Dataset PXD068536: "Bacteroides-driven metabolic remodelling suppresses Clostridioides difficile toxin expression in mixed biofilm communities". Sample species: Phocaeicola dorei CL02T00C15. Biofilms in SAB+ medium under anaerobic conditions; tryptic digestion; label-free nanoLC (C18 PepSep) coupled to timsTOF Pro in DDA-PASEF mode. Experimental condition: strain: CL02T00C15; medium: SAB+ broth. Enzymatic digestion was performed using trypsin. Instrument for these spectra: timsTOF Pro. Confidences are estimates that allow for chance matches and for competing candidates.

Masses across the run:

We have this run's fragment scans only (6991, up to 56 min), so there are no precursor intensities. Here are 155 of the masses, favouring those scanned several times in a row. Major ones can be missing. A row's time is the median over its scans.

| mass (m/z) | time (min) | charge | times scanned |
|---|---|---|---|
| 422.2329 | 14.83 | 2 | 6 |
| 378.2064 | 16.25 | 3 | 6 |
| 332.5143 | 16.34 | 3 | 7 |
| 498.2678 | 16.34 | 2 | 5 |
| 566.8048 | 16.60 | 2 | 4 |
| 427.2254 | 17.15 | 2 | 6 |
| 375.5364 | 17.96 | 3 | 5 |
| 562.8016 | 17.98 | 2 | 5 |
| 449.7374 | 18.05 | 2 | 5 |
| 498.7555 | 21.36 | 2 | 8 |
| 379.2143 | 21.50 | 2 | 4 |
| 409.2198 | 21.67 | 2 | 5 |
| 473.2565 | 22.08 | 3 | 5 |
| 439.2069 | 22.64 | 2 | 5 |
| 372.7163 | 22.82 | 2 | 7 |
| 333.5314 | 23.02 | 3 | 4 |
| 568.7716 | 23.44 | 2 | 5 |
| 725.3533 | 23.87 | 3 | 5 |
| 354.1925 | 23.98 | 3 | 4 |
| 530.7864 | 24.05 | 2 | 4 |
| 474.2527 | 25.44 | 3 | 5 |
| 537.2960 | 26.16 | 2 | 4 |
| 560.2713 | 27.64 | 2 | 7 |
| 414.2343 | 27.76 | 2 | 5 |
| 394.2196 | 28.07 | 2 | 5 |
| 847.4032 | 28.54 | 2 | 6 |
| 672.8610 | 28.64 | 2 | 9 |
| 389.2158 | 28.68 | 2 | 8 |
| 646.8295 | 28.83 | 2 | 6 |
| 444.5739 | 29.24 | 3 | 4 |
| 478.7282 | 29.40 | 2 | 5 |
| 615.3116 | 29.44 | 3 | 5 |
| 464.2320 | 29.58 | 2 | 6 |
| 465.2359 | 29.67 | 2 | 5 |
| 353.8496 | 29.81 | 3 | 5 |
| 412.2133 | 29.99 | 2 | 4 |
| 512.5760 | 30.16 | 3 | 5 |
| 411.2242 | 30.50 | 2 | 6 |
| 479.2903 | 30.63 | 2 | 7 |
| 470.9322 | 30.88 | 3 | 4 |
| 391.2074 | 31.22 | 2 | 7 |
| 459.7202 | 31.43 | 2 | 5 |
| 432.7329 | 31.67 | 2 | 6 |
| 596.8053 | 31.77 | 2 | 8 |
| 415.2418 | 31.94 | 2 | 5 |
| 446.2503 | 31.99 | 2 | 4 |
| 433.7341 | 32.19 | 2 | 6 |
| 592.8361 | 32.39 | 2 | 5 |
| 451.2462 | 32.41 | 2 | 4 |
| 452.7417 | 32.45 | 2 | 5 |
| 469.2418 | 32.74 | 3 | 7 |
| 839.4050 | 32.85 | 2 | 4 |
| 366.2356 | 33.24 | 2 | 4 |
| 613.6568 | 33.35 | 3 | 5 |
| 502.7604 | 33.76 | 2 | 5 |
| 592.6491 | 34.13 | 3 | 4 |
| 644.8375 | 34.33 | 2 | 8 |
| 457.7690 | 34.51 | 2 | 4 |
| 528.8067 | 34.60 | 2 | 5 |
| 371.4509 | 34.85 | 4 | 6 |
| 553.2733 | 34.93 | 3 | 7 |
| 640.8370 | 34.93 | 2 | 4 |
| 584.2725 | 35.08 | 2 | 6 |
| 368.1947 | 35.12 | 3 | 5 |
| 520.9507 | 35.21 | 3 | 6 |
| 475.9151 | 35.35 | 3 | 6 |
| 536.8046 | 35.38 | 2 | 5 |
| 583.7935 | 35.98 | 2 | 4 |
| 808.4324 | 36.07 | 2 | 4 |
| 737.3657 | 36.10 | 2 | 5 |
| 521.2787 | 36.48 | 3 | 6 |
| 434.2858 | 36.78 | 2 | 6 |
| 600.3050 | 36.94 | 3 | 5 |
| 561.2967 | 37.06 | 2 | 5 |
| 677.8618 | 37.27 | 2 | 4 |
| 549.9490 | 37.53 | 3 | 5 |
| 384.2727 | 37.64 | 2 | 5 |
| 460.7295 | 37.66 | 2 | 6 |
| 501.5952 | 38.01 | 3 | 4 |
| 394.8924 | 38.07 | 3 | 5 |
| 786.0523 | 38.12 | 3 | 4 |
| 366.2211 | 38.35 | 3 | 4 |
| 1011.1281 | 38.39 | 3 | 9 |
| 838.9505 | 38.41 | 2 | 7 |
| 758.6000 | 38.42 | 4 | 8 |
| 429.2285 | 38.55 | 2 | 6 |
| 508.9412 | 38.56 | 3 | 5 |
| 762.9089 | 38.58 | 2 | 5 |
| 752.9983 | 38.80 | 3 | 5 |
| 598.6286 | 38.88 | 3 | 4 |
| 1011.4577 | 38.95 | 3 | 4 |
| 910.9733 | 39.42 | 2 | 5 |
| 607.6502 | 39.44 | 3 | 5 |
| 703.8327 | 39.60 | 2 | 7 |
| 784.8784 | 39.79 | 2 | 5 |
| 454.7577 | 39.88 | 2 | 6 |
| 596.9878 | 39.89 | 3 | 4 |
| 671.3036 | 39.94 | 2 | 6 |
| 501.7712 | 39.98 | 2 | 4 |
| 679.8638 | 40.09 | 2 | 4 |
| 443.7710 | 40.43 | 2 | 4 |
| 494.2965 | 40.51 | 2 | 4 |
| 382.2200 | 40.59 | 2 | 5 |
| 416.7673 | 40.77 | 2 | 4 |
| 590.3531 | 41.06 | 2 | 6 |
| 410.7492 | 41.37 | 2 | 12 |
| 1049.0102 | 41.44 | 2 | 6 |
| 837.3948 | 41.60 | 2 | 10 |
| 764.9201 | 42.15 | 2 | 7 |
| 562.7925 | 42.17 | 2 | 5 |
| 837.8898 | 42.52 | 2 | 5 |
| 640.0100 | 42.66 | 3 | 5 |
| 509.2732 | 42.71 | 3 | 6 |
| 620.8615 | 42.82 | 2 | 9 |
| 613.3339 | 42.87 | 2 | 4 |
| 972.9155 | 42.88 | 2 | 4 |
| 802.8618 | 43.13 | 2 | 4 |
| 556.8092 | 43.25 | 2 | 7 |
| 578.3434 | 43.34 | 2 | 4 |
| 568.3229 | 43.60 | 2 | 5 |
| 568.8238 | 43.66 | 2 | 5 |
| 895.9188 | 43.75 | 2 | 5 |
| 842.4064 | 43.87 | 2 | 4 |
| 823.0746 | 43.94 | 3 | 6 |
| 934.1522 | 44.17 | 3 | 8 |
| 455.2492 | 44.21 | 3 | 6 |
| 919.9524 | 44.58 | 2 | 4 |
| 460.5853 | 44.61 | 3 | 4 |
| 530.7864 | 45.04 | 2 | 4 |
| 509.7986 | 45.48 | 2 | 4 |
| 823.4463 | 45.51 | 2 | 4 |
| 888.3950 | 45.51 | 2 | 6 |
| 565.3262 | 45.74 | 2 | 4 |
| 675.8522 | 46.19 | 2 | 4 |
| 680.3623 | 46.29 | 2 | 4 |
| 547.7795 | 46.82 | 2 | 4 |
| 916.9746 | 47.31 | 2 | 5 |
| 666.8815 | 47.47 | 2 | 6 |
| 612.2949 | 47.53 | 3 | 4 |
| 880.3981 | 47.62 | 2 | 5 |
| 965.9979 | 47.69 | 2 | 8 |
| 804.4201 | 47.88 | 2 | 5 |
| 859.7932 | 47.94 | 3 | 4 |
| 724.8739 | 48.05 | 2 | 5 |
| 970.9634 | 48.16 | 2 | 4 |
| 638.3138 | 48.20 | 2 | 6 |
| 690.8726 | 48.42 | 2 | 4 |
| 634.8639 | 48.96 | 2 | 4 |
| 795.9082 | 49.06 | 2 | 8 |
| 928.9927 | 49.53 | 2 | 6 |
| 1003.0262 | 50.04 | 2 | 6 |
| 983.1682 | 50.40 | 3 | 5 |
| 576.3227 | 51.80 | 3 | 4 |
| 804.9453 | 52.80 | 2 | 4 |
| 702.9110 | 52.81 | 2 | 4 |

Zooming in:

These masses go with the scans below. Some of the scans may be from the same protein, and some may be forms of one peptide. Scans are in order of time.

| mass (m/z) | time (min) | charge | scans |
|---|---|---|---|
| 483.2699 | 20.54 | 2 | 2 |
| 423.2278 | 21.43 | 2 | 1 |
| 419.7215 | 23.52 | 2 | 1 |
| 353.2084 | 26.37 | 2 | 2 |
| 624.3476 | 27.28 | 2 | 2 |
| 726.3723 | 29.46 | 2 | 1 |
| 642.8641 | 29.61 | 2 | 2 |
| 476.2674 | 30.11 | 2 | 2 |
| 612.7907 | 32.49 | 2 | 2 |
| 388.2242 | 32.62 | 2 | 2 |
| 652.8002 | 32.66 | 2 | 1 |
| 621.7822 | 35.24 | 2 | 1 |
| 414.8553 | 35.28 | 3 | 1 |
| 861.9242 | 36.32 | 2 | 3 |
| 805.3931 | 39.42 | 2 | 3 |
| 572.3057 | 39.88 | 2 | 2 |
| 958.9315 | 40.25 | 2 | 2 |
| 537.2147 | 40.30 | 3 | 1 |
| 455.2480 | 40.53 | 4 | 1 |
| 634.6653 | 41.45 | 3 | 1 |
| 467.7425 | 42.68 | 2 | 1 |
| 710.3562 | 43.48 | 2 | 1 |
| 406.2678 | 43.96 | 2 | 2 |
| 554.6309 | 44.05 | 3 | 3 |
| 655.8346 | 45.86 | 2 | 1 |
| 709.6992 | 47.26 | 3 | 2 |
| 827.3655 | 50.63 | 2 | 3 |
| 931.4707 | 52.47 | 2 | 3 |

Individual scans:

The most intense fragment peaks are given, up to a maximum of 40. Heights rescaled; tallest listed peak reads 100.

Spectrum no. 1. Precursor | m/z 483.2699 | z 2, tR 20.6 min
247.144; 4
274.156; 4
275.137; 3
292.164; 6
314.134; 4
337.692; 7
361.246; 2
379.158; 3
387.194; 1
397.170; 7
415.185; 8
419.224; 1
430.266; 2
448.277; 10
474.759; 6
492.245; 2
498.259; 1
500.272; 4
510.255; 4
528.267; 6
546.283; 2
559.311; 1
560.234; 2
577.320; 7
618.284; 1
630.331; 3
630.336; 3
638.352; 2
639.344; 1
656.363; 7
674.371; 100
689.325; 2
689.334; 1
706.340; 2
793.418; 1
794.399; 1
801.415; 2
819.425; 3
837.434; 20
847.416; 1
Candidates:
* KYPESTLK | 0.99
From: Uncharacterized protein (CE91St7_28450, A0A076ILE5)
Ion assignments:
mz,ion
274.156,b2-H2O
275.137,b2-NH3
292.164,b2
314.134,int(PES)
337.692,y6++
361.246,y3
415.185,int(PEST)
419.224,y7++
430.266,y4-H2O
448.277,y4
474.759,precursor-NH3++
528.267,int(PESTL)
559.311,y5-H2O
577.320,y5
656.363,y6-H2O
674.371,y6
706.340,b6
801.415,b7-H2O
819.425,b7
837.434,y7

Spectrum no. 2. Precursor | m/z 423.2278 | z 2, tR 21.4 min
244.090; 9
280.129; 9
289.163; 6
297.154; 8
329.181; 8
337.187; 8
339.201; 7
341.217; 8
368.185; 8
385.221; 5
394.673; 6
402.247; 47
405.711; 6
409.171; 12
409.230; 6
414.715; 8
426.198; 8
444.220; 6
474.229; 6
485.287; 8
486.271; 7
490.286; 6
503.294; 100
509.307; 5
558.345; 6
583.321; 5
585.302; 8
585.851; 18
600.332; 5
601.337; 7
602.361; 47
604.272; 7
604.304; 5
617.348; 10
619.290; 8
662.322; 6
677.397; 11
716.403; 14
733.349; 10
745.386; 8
Candidates:
* ENVTINR | 0.99
From: Acyl-ACP--UDP-N-acetylglucosamine O-acyltransferase (lpxA, A0A5C6KTL6)
Ion assignments:
mz,ion
244.090,b2
289.163,y2
329.181,int(TIN)
385.221,y3-NH3
402.247,y3
414.715,precursor-NH3++
426.198,b4-H2O
485.287,y4-H2O
486.271,y4-NH3
503.294,y4
602.361,y5
716.403,y6

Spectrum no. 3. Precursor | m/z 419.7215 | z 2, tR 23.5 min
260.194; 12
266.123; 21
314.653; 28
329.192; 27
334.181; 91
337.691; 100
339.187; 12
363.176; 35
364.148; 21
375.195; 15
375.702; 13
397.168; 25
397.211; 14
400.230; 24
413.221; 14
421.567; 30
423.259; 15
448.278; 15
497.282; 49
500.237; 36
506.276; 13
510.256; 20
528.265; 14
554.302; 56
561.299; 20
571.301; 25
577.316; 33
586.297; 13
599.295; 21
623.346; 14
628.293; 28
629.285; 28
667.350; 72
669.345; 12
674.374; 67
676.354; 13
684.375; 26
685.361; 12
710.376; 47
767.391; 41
Candidates:
* YPESTLK via the M+1 peak | 0.95
From: Uncharacterized protein (CE91St7_28450, A0A076ILE5)
Ion assignments:
mz,ion
260.194,y2
337.691,y6++
448.278,y4
577.316,y5
674.374,y6

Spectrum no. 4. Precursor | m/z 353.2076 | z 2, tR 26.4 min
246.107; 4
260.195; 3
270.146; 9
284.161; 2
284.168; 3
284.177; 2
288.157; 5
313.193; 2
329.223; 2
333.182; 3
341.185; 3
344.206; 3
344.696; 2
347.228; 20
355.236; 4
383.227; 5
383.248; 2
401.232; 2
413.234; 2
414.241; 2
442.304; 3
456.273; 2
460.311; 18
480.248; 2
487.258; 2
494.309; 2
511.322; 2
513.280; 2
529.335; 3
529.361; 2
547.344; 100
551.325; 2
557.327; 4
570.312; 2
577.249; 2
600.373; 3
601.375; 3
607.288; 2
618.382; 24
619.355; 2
Candidates:
* SASLSLK | 0.90
From: Uncharacterized protein (CE91St7_28450, A0A076ILE5)
Ion assignments:
mz,ion
246.107,b3
260.195,y2
341.185,b4-H2O
344.206,precursor-H2O++
344.696,precursor-NH3++
347.228,y3
442.304,y4-H2O
460.311,y4
529.335,y5-H2O
547.344,y5
600.373,y6-H2O
618.382,y6

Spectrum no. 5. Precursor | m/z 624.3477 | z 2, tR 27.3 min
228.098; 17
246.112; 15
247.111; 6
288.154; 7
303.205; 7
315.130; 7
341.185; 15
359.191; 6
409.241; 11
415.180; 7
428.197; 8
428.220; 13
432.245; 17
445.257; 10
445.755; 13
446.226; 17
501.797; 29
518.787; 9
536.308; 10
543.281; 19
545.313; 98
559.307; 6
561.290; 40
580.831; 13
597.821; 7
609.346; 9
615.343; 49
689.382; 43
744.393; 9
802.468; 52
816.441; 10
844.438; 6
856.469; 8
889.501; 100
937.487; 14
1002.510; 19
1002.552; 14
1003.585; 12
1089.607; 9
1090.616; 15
Against scan 4, the neutral mass is about 542.28 Da heavier. The peaks in common include scan 4's b3. Shifted by that mass: scan 4's y2 to 802.468 (y7 here), y3 to 889.501 (y8 here), y5 to 1089.607 (y10 here).
Candidates:
* SASLSLKEEGVK | 0.99
From: Uncharacterized protein (CE91St7_28450, A0A076ILE5)
Ion assignments:
mz,ion
228.098,b3-H2O
246.112,b3
288.154,int(SLS)
303.205,y3
341.185,b4-H2O
359.191,b4
415.180,int(EEGV)
428.220,b5-H2O
432.245,y4
445.257,y8++
446.226,b5
501.797,y9++
536.308,y10-H2O++
543.281,y5-H2O
545.313,y10++
559.307,b6
561.290,y5
580.831,y11++
615.343,precursor-H2O++
689.382,y6
802.468,y7
816.441,b8
889.501,y8
1002.510,b10
1089.607,y10

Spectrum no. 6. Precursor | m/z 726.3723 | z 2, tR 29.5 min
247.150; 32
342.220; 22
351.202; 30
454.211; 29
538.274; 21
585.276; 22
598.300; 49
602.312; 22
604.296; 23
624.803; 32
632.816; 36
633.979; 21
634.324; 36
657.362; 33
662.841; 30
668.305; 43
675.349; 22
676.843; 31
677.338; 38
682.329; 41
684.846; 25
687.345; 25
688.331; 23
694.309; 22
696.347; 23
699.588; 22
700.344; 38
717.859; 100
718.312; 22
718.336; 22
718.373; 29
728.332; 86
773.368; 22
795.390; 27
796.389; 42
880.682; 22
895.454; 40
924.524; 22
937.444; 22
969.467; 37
Candidates:
* VKNDTVTVEDGFK | 0.90
From: Uncharacterized protein (CE91St7_28450, A0A076ILE5)
Ion assignments:
mz,ion
342.220,b3
351.202,y3
657.362,b6
676.843,y12++
677.338,y12++ M+1
717.859,precursor-NH3++
795.390,y7

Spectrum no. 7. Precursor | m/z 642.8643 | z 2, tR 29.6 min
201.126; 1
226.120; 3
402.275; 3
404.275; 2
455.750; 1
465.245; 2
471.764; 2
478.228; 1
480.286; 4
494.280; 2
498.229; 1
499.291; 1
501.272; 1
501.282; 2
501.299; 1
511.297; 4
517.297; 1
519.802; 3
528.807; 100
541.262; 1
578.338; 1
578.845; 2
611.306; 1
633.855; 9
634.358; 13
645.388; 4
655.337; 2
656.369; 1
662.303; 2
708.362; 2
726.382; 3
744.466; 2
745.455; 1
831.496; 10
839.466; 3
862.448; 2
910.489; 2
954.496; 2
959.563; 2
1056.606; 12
Candidates:
* EVPQSVKDAIAK | 0.99
From: Uncharacterized protein (CE91St7_28450, A0A076ILE5)
Ion assignments:
mz,ion
201.126,a2
226.120,int(PQ)
402.275,y4
471.764,y9-NH3++
480.286,y9++
499.291,y5-H2O
517.297,y5
519.802,y10-H2O++
528.807,y10++
541.262,b5
578.338,y11++
633.855,precursor-H2O++
634.358,precursor-NH3++
645.388,y6
744.466,y7
831.496,y8
954.496,b9
959.563,y9
1056.606,y10

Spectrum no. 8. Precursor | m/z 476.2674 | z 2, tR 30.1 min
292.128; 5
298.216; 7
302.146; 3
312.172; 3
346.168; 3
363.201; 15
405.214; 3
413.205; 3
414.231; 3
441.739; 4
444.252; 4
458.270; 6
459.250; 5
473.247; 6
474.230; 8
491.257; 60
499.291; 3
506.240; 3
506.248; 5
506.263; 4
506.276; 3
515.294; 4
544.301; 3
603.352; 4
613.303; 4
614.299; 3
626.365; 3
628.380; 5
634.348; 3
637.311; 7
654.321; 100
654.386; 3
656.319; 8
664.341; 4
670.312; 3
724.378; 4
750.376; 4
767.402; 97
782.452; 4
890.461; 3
Candidates:
* ALLYQTSR | 0.99
From: Acyl-CoA dehydrogenase (E1J06_17690, A0AAX2R929)
Ion assignments:
mz,ion
292.128,int(YQ)
298.216,b3
346.168,y3-NH3
363.201,y3
405.214,int(LYQ)
473.247,y4-H2O
474.230,y4-NH3
491.257,y4
506.263,int(LYQT)
654.321,y5
750.376,y6-NH3
767.402,y6

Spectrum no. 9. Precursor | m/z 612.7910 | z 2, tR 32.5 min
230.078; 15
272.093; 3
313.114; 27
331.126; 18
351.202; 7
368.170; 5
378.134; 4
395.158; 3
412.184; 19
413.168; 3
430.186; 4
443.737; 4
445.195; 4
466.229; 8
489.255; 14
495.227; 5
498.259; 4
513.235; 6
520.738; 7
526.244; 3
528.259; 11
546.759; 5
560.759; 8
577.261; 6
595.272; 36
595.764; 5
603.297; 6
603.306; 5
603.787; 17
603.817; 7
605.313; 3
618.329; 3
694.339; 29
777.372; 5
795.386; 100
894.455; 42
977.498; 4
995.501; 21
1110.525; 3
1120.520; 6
Candidates:
* NDTVTVEDGFK | 0.99
From: Uncharacterized protein (CE91St7_28450, A0A076ILE5)
Ion assignments:
mz,ion
230.078,b2
313.114,b3-H2O
331.126,b3
351.202,y3
412.184,b4-H2O
413.168,b4-NH3
445.195,int(TVED)
466.229,y4
489.255,y9-H2O++
498.259,y9++
513.235,b5-H2O
546.759,y10-H2O++
577.261,y5-H2O
595.272,y5
603.787,precursor-H2O++
694.339,y6
777.372,y7-H2O
795.386,y7
894.455,y8
977.498,y9-H2O
995.501,y9
1110.525,y10

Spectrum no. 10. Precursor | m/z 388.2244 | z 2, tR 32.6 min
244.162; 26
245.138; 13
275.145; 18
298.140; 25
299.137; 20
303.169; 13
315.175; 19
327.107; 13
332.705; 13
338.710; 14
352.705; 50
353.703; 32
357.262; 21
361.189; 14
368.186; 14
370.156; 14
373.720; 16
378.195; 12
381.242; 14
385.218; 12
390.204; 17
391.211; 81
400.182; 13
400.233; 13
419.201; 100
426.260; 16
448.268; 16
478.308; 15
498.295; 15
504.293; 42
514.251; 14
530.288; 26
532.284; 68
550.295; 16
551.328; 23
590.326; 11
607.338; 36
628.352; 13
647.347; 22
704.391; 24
Candidates:
* APELFAK | 0.90
From: Acyl-CoA dehydrogenase (E1J06_17690, A0AAX2R929)
Ion assignments:
mz,ion
298.140,b3
352.705,y6++
478.308,y4
590.326,y5-NH3
607.338,y5
704.391,y6

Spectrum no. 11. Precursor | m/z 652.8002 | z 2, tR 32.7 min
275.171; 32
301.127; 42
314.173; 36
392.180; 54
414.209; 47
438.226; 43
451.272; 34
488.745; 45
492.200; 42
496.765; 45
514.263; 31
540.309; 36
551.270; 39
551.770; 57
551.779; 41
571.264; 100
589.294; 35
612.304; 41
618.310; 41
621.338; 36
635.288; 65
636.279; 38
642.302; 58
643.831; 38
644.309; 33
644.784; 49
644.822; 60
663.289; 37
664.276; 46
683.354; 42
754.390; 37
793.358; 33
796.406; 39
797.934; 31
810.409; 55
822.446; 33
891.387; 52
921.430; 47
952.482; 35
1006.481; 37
Candidates:
* YHLNNPMMER | 0.90
From: Acyl-CoA dehydrogenase (E1J06_17690, A0AAX2R929)
Ion assignments:
mz,ion
301.127,b2
414.209,b3
571.264,y9++
642.302,b5
663.289,y5
891.387,y7

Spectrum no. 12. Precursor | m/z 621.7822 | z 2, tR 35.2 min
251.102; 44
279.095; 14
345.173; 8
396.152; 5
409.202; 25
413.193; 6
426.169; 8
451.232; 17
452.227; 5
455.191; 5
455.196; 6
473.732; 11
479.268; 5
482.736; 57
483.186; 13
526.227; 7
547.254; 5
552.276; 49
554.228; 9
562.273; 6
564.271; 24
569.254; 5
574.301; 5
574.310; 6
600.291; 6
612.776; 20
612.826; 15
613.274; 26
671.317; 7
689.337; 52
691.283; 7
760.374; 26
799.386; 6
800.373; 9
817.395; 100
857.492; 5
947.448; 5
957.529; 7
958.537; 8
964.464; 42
Candidates:
* DYFGAHTFER | 0.99
From: 6-phosphogluconate dehydrogenase, decarboxylating (gnd, A0A4R4GHJ3)
Ion assignments:
mz,ion
251.102,a2
279.095,b2
345.173,y5++
409.202,y7++
413.193,int(FGAH)
426.169,b3
451.232,y3
455.191,a4
473.732,y8-H2O++
482.736,y8++
483.186,b4
526.227,a5
552.276,y4
554.228,b5
564.271,y9++
612.776,precursor-H2O++
613.274,precursor-NH3++
671.317,y5-H2O
689.337,y5
691.283,b6
760.374,y6
799.386,y7-H2O
800.373,y7-NH3
817.395,y7
947.448,y8-NH3
964.464,y8

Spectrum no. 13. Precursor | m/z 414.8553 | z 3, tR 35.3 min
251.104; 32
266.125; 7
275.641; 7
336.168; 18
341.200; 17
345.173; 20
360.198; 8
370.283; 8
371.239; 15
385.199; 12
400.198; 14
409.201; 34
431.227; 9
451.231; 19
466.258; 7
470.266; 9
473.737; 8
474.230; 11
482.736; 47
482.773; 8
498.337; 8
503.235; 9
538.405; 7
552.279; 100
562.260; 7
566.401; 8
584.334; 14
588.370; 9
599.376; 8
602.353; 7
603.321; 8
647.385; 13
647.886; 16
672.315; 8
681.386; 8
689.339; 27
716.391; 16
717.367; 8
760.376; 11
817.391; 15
Same neutral mass as scan 12, at another charge and at about the same time. The peaks in common include that scan's y3, y4, y5, y5++, y6, y7, y7++ and y8++.
Candidates:
* DYFGAHTFER | 0.99
From: 6-phosphogluconate dehydrogenase, decarboxylating (gnd, A0A4R4GHJ3)
Ion assignments:
mz,ion
251.104,a2
266.125,int(GAH)
336.168,y5-H2O++
345.173,y5++
400.198,y7-H2O++
409.201,y7++
451.231,y3
482.736,y8++
552.279,y4
672.315,y5-NH3
689.339,y5
760.376,y6
817.391,y7

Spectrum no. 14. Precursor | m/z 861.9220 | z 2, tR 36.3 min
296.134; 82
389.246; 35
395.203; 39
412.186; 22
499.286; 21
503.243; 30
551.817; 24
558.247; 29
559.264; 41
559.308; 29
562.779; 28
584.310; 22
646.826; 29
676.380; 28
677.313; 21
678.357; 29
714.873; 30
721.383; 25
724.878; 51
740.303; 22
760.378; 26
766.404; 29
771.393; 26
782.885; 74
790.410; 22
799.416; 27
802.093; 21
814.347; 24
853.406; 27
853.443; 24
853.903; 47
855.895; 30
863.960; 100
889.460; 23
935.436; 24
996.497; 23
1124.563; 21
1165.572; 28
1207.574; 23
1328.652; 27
Candidates:
* SAHVYVNYAEAEIEK | 0.99
From: Acyl-CoA dehydrogenase (E1J06_17690, A0AAX2R929)
Ion assignments:
mz,ion
296.134,b3
389.246,y3
395.203,b4
503.243,b9++
771.393,b7
782.885,y13++
853.406,precursor-NH3++
853.903,precursor-NH3++ M+1
935.436,y8-NH3
1165.572,y10
1328.652,y11

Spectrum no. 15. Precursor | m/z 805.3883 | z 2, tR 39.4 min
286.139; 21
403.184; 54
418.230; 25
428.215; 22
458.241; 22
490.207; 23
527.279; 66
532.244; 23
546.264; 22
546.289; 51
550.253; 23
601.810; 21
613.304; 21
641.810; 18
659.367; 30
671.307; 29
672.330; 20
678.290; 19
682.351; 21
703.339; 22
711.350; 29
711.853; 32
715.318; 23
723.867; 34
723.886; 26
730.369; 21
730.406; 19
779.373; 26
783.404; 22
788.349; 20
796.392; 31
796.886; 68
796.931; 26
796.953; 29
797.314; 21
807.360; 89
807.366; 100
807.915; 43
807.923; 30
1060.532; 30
Candidates:
* STVDFSNEALQAAEK | 0.99
From: Cysteine--tRNA ligase (cysS, A0AB35C3K7)
Ion assignments:
mz,ion
403.184,b4
418.230,y4
428.215,int(NEAL)
532.244,b5-H2O
546.289,y5
550.253,b5
659.367,y6
711.350,y13++
711.853,y13++ M+1
730.406,y7
796.392,precursor-H2O++
796.886,precursor-NH3++
1060.532,y10

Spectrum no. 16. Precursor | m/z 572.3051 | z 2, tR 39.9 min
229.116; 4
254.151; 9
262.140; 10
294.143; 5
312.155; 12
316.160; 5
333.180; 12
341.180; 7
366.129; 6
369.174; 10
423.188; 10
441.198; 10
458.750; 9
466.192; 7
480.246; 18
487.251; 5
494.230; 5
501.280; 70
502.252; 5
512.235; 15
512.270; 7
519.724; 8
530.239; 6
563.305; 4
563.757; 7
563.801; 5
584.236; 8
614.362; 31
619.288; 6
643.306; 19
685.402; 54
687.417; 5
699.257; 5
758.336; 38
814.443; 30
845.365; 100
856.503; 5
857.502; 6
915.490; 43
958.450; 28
Candidates:
* EVTEALPAWK | 0.99
From: 6-phosphogluconate dehydrogenase, decarboxylating (gnd, A0A4R4GHJ3)
Ion assignments:
mz,ion
229.116,b2
312.155,b3-H2O
316.160,y2-NH3
441.198,b4-H2O
501.280,y4
502.252,a5
512.235,b5-H2O
530.239,b5
563.305,precursor-H2O++
563.801,precursor-H2O++ M+1
614.362,y5
685.402,y6
814.443,y7
915.490,y8

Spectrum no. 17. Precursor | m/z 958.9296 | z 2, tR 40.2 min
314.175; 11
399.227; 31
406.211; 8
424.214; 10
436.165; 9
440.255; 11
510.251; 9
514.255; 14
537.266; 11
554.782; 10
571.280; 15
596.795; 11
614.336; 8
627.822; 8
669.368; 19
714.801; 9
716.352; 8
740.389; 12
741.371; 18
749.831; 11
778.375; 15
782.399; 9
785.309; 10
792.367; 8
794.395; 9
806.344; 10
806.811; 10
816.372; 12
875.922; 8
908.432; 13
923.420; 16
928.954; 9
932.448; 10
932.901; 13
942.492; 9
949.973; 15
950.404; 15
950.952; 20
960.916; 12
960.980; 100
Candidates:
* GDILIDGGNSYYEDTER | 0.60
* anything else | 0.40
From: 6-phosphogluconate dehydrogenase, decarboxylating (gnd, A0A4R4GHJ3), if the peptide is right
Ion assignments:
mz,ion
399.227,b4
741.371,b8
816.372,y14++
950.404,precursor-NH3++

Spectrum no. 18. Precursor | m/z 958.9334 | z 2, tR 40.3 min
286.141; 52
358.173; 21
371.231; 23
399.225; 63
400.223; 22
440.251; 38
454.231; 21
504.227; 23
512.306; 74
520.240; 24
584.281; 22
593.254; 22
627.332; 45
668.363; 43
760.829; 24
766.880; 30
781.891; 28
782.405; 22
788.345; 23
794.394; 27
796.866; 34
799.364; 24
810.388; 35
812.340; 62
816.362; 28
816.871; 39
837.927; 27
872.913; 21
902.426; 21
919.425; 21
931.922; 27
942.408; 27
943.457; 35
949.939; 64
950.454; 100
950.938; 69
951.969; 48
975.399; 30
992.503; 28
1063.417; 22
Candidates:
* GDILIDGGNSYYEDTER | 0.99
From: 6-phosphogluconate dehydrogenase, decarboxylating (gnd, A0A4R4GHJ3)
Ion assignments:
mz,ion
286.141,b3
371.231,a4
399.225,b4
512.306,b5
520.240,y4
627.332,b6
812.340,y6
816.362,y14++
872.913,y15++
949.939,precursor-H2O++
975.399,y7

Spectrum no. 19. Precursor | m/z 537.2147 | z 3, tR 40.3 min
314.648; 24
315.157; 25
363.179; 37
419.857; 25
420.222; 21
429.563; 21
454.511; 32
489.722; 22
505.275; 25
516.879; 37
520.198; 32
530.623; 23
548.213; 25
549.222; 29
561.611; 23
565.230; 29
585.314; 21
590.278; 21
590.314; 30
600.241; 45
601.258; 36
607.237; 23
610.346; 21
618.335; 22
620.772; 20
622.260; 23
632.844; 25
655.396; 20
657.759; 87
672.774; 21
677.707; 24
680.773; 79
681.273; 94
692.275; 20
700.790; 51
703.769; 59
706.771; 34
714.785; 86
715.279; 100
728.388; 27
Candidates:
* GEFFHEHWEDNY | 0.90
From: 6-phosphogluconate dehydrogenase, decarboxylating (gnd, A0A4R4GHJ3)
Ion assignments:
mz,ion
565.230,y8++
600.241,b9++
657.759,b10++
703.769,y10-NH3++
714.785,b11++

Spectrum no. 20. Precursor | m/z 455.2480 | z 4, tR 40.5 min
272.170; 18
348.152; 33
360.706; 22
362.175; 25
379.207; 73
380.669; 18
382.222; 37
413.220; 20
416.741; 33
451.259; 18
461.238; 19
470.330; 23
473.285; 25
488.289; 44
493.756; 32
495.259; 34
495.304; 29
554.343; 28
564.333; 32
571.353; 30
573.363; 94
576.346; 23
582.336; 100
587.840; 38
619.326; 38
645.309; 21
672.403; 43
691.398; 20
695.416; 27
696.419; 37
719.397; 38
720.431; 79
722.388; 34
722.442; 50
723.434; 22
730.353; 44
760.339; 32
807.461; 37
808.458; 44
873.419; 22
Candidates:
* RAPGLSHLLLDEHFGR | 0.99
From: 6-phosphogluconate dehydrogenase, decarboxylating (gnd, A0A4R4GHJ3)
Ion assignments:
mz,ion
362.175,y3-NH3
379.207,y3
380.669,y6++
382.222,b4
416.741,b8++
473.285,b9++
493.756,y8++
495.304,b5
554.343,a6
564.333,b6-H2O
582.336,b6
645.309,y5
691.398,a7
719.397,b7
760.339,y6
873.419,y7

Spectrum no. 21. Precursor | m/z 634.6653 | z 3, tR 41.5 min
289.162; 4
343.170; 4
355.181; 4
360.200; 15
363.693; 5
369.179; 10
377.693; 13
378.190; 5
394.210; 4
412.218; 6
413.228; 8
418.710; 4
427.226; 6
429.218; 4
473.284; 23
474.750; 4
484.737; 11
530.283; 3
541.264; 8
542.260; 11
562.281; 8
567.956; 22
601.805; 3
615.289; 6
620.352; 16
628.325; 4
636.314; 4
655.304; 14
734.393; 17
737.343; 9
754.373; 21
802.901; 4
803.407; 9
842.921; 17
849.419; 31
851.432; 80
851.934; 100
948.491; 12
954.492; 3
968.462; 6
Candidates:
* TVPGKEENVVDNFIANR | 0.99
From: 6-phosphogluconate dehydrogenase, decarboxylating (gnd, A0A4R4GHJ3)
Ion assignments:
mz,ion
289.162,y2
343.170,y3-NH3
360.200,y3
412.218,int(PGKE)
473.284,y4
474.750,y8++
541.264,int(PGKEE)
567.956,y15+++
620.352,y5
655.304,int(PGKEEN)
734.393,y6
802.901,y14++
842.921,y15-NH3++
849.419,y7
851.432,y15++
851.934,y15++ M+1
948.491,y8
954.492,b9

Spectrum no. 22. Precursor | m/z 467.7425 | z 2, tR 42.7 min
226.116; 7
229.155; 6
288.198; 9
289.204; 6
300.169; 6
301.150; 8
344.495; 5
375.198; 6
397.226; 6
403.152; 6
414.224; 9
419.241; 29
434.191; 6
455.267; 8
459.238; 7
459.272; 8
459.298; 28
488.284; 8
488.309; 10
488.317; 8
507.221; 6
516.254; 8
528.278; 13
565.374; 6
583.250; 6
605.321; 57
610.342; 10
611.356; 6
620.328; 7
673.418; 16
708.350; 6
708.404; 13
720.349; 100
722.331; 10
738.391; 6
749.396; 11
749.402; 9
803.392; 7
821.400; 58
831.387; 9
Candidates:
* LTDWMIR | 0.99
From: Glycosyl hydrolase (E1J06_18520, A0AAX2R9K9)
Ion assignments:
mz,ion
288.198,y2
419.241,y3
459.238,precursor-NH3++
516.254,b4
605.321,y4
720.349,y5
803.392,y6-H2O
821.400,y6

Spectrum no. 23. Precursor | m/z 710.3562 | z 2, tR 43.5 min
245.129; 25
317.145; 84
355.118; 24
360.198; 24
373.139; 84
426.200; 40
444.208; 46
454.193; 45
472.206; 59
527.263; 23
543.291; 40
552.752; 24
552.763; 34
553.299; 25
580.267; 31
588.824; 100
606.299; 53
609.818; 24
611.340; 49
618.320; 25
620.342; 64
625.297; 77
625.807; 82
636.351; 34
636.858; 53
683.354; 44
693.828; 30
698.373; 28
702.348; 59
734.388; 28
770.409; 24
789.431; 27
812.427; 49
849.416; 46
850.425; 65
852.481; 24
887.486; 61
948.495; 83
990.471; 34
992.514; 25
Against scan 21, the neutral mass is about 482.28 Da lighter. The peaks in common include scan 21's y3, y5, y6, y7 and y8. Shifted by that mass: that scan's b9 to 472.206 (b4 here).
Candidates:
* EENVVDNFIANR | 0.90
From: 6-phosphogluconate dehydrogenase, decarboxylating (gnd, A0A4R4GHJ3)
Ion assignments:
mz,ion
355.118,b3-H2O
360.198,y3
373.139,b3
444.208,a4
454.193,b4-H2O
472.206,b4
620.342,y5
734.388,y6
849.416,y7
948.495,y8

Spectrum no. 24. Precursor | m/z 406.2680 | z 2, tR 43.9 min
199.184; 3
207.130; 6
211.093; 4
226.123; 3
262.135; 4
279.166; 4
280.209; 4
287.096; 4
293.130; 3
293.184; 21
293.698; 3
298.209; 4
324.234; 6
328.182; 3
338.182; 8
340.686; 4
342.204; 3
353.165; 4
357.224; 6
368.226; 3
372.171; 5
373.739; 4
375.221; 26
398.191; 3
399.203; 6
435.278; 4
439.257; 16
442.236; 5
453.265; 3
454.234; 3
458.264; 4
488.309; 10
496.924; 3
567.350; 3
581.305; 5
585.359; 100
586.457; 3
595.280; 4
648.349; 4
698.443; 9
Candidates:
* LLPLLDK | 0.99
From: 6-phosphogluconate dehydrogenase, decarboxylating (gnd, A0A4R4GHJ3)
Ion assignments:
mz,ion
199.184,a2
262.135,y2
293.184,y5++
324.234,b3
342.204,int(LLD)
375.221,y3
439.257,int(PLLD)
488.309,y4
567.350,y5-H2O
585.359,y5
698.443,y6

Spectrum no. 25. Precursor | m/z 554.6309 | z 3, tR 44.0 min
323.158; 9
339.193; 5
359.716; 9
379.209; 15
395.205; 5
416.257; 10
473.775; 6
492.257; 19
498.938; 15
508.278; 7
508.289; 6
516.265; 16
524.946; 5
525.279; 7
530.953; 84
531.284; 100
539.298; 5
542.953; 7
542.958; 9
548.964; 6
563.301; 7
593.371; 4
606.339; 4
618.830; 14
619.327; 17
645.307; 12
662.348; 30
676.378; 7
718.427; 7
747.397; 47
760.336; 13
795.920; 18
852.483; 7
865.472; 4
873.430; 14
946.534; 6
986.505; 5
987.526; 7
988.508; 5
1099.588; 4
Against scan 20, the neutral mass is about 156.09 Da lighter. Recurring here: that scan's y3, y5, y6 and y7. Shifted by that mass: scan 20's b7 to 563.301 (b6 here).
Candidates:
* APGLSHLLLDEHFGR | 0.99
From: 6-phosphogluconate dehydrogenase, decarboxylating (gnd, A0A4R4GHJ3)
Ion assignments:
mz,ion
323.158,y5++
379.209,y3
395.205,int(GLSH)
492.257,int(PGLSH)
516.265,y4
530.953,y14+++
531.284,y14+++ M+1
548.964,precursor-NH3+++
563.301,b6
618.830,y10++
619.327,y10++ M+1
645.307,y5
662.348,y11++
676.378,b7
747.397,y13++
760.336,y6
795.920,y14++
873.430,y7
986.505,y8
1099.588,y9

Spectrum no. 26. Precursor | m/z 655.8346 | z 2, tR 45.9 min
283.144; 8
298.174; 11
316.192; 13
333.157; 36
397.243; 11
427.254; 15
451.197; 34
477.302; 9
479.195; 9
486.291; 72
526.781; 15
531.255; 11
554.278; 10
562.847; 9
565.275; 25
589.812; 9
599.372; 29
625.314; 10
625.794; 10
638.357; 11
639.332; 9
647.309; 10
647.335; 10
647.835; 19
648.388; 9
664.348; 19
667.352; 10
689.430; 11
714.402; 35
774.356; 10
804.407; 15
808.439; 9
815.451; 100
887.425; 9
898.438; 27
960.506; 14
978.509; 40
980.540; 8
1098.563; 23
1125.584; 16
Candidates:
* ANFYTDIPELK | 0.99
From: Acyl-CoA dehydrogenase (E1J06_17690, A0AAX2R929)
Ion assignments:
mz,ion
333.157,b3
479.195,b4-NH3
486.291,y4
599.372,y5
714.402,y6
815.451,y7
960.506,y8-H2O
978.509,y8
1125.584,y9

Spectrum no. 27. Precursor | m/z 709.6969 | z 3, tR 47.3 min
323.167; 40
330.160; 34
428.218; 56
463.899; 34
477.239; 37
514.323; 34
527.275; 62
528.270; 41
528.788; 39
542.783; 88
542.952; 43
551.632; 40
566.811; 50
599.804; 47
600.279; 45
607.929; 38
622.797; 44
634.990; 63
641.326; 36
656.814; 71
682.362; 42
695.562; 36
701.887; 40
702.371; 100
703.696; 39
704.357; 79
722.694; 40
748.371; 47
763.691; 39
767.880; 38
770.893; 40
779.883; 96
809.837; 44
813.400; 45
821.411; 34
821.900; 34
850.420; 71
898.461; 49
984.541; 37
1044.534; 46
Candidates:
* HKEQGGGYLLDNILDAAGQK | 0.90
From: 6-phosphogluconate dehydrogenase, decarboxylating (gnd, A0A4R4GHJ3)
Ion assignments:
mz,ion
599.804,b11++
656.814,b12++
702.371,y7
703.696,precursor-H2O+++
704.357,b13-H2O++
898.461,b17++
1044.534,y10

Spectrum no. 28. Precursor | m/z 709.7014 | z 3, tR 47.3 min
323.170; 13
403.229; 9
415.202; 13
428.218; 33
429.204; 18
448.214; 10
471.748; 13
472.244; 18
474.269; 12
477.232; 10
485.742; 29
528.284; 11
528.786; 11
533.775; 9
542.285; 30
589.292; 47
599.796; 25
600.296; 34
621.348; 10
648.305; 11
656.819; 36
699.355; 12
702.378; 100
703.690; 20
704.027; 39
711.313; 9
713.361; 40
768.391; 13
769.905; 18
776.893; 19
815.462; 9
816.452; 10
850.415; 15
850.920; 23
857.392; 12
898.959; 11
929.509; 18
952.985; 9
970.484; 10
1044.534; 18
The same precursor as scan 27 and at about the same time. Recurring here: that scan's b11++, b12++, y7 and y10.
Candidates:
* HKEQGGGYLLDNILDAAGQK | 0.90
From: 6-phosphogluconate dehydrogenase, decarboxylating (gnd, A0A4R4GHJ3)
Ion assignments:
mz,ion
403.229,y4
429.204,b8++
474.269,y5
477.232,b9-NH3++
485.742,b9++
533.775,b10-NH3++
542.285,b10++
589.292,y6
599.796,b11++
600.296,b11++ M+1
648.305,b12-NH3++
656.819,b12++
702.378,y7
703.690,precursor-H2O+++
704.027,precursor-NH3+++
713.361,b13++
769.905,b14++
815.462,y8
857.392,b8
929.509,y9
970.484,b9
1044.534,y10

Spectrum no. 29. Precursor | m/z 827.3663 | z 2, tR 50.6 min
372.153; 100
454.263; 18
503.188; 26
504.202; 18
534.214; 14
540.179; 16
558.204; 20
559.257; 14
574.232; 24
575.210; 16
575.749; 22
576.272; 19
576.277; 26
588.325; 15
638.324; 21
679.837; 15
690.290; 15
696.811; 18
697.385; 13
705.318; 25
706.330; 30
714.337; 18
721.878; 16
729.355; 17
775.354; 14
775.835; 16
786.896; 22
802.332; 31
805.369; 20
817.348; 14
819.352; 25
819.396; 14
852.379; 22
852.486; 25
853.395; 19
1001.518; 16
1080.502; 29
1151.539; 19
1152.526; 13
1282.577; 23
Candidates:
* NEQMADIFEQWDK | 0.99
From: 6-phosphogluconate dehydrogenase, decarboxylating (gnd, A0A4R4GHJ3)
Ion assignments:
mz,ion
372.153,b3
503.188,b4
559.257,y4-NH3
574.232,b5
576.272,y9++
576.277,y4
696.811,y11-H2O++
705.318,y5
802.332,b7
852.379,y6
1080.502,y8
1151.539,y9
1282.577,y10

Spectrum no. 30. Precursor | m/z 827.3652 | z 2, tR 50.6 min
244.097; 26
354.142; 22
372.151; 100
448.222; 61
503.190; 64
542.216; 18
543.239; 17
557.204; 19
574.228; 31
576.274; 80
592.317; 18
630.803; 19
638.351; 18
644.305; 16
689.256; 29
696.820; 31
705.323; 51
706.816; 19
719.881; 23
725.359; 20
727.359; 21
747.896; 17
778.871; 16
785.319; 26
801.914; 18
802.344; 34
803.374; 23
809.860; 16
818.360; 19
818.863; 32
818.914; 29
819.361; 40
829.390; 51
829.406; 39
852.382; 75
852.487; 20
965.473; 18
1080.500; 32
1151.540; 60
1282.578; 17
Same precursor as scan 29 and at about the same time. The peaks in common include that scan's b5, b7, y4, y5, y6, y8, y9 and y10.
Candidates:
* NEQMADIFEQWDK | 0.99
From: 6-phosphogluconate dehydrogenase, decarboxylating (gnd, A0A4R4GHJ3)
Ion assignments:
mz,ion
244.097,b2
354.142,b3-H2O
372.151,b3
448.222,y3
503.190,b4
557.204,b5-NH3
574.228,b5
576.274,y4
689.256,b6
696.820,y11-H2O++
705.323,y5
785.319,b7-NH3
802.344,b7
818.360,precursor-H2O++
818.863,precursor-NH3++
819.361,precursor-NH3++ M+1
852.382,y6
965.473,y7
1080.500,y8
1151.540,y9
1282.578,y10

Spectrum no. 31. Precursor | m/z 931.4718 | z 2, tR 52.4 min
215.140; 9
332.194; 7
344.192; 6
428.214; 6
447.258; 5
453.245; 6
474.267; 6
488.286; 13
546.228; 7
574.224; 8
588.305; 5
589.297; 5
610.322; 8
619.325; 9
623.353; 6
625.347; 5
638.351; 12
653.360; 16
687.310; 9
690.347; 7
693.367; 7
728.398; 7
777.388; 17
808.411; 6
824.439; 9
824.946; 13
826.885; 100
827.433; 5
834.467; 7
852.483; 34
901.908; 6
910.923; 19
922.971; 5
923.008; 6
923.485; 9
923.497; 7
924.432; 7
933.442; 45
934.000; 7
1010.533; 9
Candidates:
* EQGGGYLLDNILDAAGQK | 0.60
* anything else | 0.40
From: 6-phosphogluconate dehydrogenase, decarboxylating (gnd, A0A4R4GHJ3), if the peptide is right
Ion assignments:
mz,ion
332.194,y3
474.267,y5
574.224,b6-H2O
589.297,y6
687.310,b7-H2O
922.971,precursor-NH3++
933.442,b9

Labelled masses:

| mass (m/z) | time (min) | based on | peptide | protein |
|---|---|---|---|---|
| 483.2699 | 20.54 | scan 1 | KYPESTLK | Uncharacterized protein (A0A076ILE5) |
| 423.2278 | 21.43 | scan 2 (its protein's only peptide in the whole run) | ENVTINR | lpxA (rests on one peptide) |
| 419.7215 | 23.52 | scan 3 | YPESTLK via the M+1 peak | Uncharacterized protein (A0A076ILE5) |
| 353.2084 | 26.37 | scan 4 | SASLSLK | Uncharacterized protein (A0A076ILE5) |
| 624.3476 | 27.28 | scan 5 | SASLSLKEEGVK | Uncharacterized protein (A0A076ILE5) |
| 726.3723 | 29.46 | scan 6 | VKNDTVTVEDGFK | Uncharacterized protein (A0A076ILE5) |
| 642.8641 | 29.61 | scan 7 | EVPQSVKDAIAK | Uncharacterized protein (A0A076ILE5) |
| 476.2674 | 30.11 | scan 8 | ALLYQTSR | Acyl-CoA dehydrogenase (A0AAX2R929) |
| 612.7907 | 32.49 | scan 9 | NDTVTVEDGFK | Uncharacterized protein (A0A076ILE5) |
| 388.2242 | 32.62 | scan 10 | APELFAK | Acyl-CoA dehydrogenase (A0AAX2R929) |
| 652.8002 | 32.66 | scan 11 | YHLNNPMMER | Acyl-CoA dehydrogenase (A0AAX2R929) |
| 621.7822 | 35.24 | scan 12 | DYFGAHTFER | gnd |
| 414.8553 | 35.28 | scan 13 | DYFGAHTFER | gnd |
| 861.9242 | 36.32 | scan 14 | SAHVYVNYAEAEIEK | Acyl-CoA dehydrogenase (A0AAX2R929) |
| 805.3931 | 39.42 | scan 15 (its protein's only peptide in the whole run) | STVDFSNEALQAAEK | cysS (rests on one peptide) |
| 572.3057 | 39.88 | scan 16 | EVTEALPAWK | gnd |
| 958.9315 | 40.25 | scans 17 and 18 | GDILIDGGNSYYEDTER | gnd |
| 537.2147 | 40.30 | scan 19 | GEFFHEHWEDNY | gnd |
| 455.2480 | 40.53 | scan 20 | RAPGLSHLLLDEHFGR | gnd |
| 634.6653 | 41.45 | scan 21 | TVPGKEENVVDNFIANR | gnd |
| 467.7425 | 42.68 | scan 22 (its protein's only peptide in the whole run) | LTDWMIR | Glycosyl hydrolase (A0AAX2R9K9) (rests on one peptide) |
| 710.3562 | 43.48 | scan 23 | EENVVDNFIANR | gnd |
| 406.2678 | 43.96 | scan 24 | LLPLLDK | gnd |
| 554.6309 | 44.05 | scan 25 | APGLSHLLLDEHFGR | gnd |
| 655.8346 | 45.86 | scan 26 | ANFYTDIPELK | Acyl-CoA dehydrogenase (A0AAX2R929) |
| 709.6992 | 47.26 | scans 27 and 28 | HKEQGGGYLLDNILDAAGQK | gnd |
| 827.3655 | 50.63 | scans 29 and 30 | NEQMADIFEQWDK | gnd |
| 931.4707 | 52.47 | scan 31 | EQGGGYLLDNILDAAGQK (uncertain) | gnd, if the peptide is right |

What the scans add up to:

- Scans 1, 3, 4, 5, 6, 7 and 9: 7 peptides of Uncharacterized protein (CE91St7_28450, A0A076ILE5). These scans cover residues 26-38 and 44-75 of its 107 residues.
- Scans 8, 10, 11, 14 and 26: 5 peptides of Acyl-CoA dehydrogenase (E1J06_17690, A0AAX2R929). These scans cover residues 2-22, 347-354 and 529-550 of its 568 residues.
- Scans 12, 13, 16, 18, 19, 20, 21, 23, 24, 25, 27, 28, 29 and 30: 11 peptides of 6-phosphogluconate dehydrogenase, decarboxylating (gnd, A0A4R4GHJ3). These scans cover residues 35-51, 93-116, 218-230, 247-266, 386-411, 452-461 and 467-478 of its 478 residues. Scans 17 and 31 may belong here too.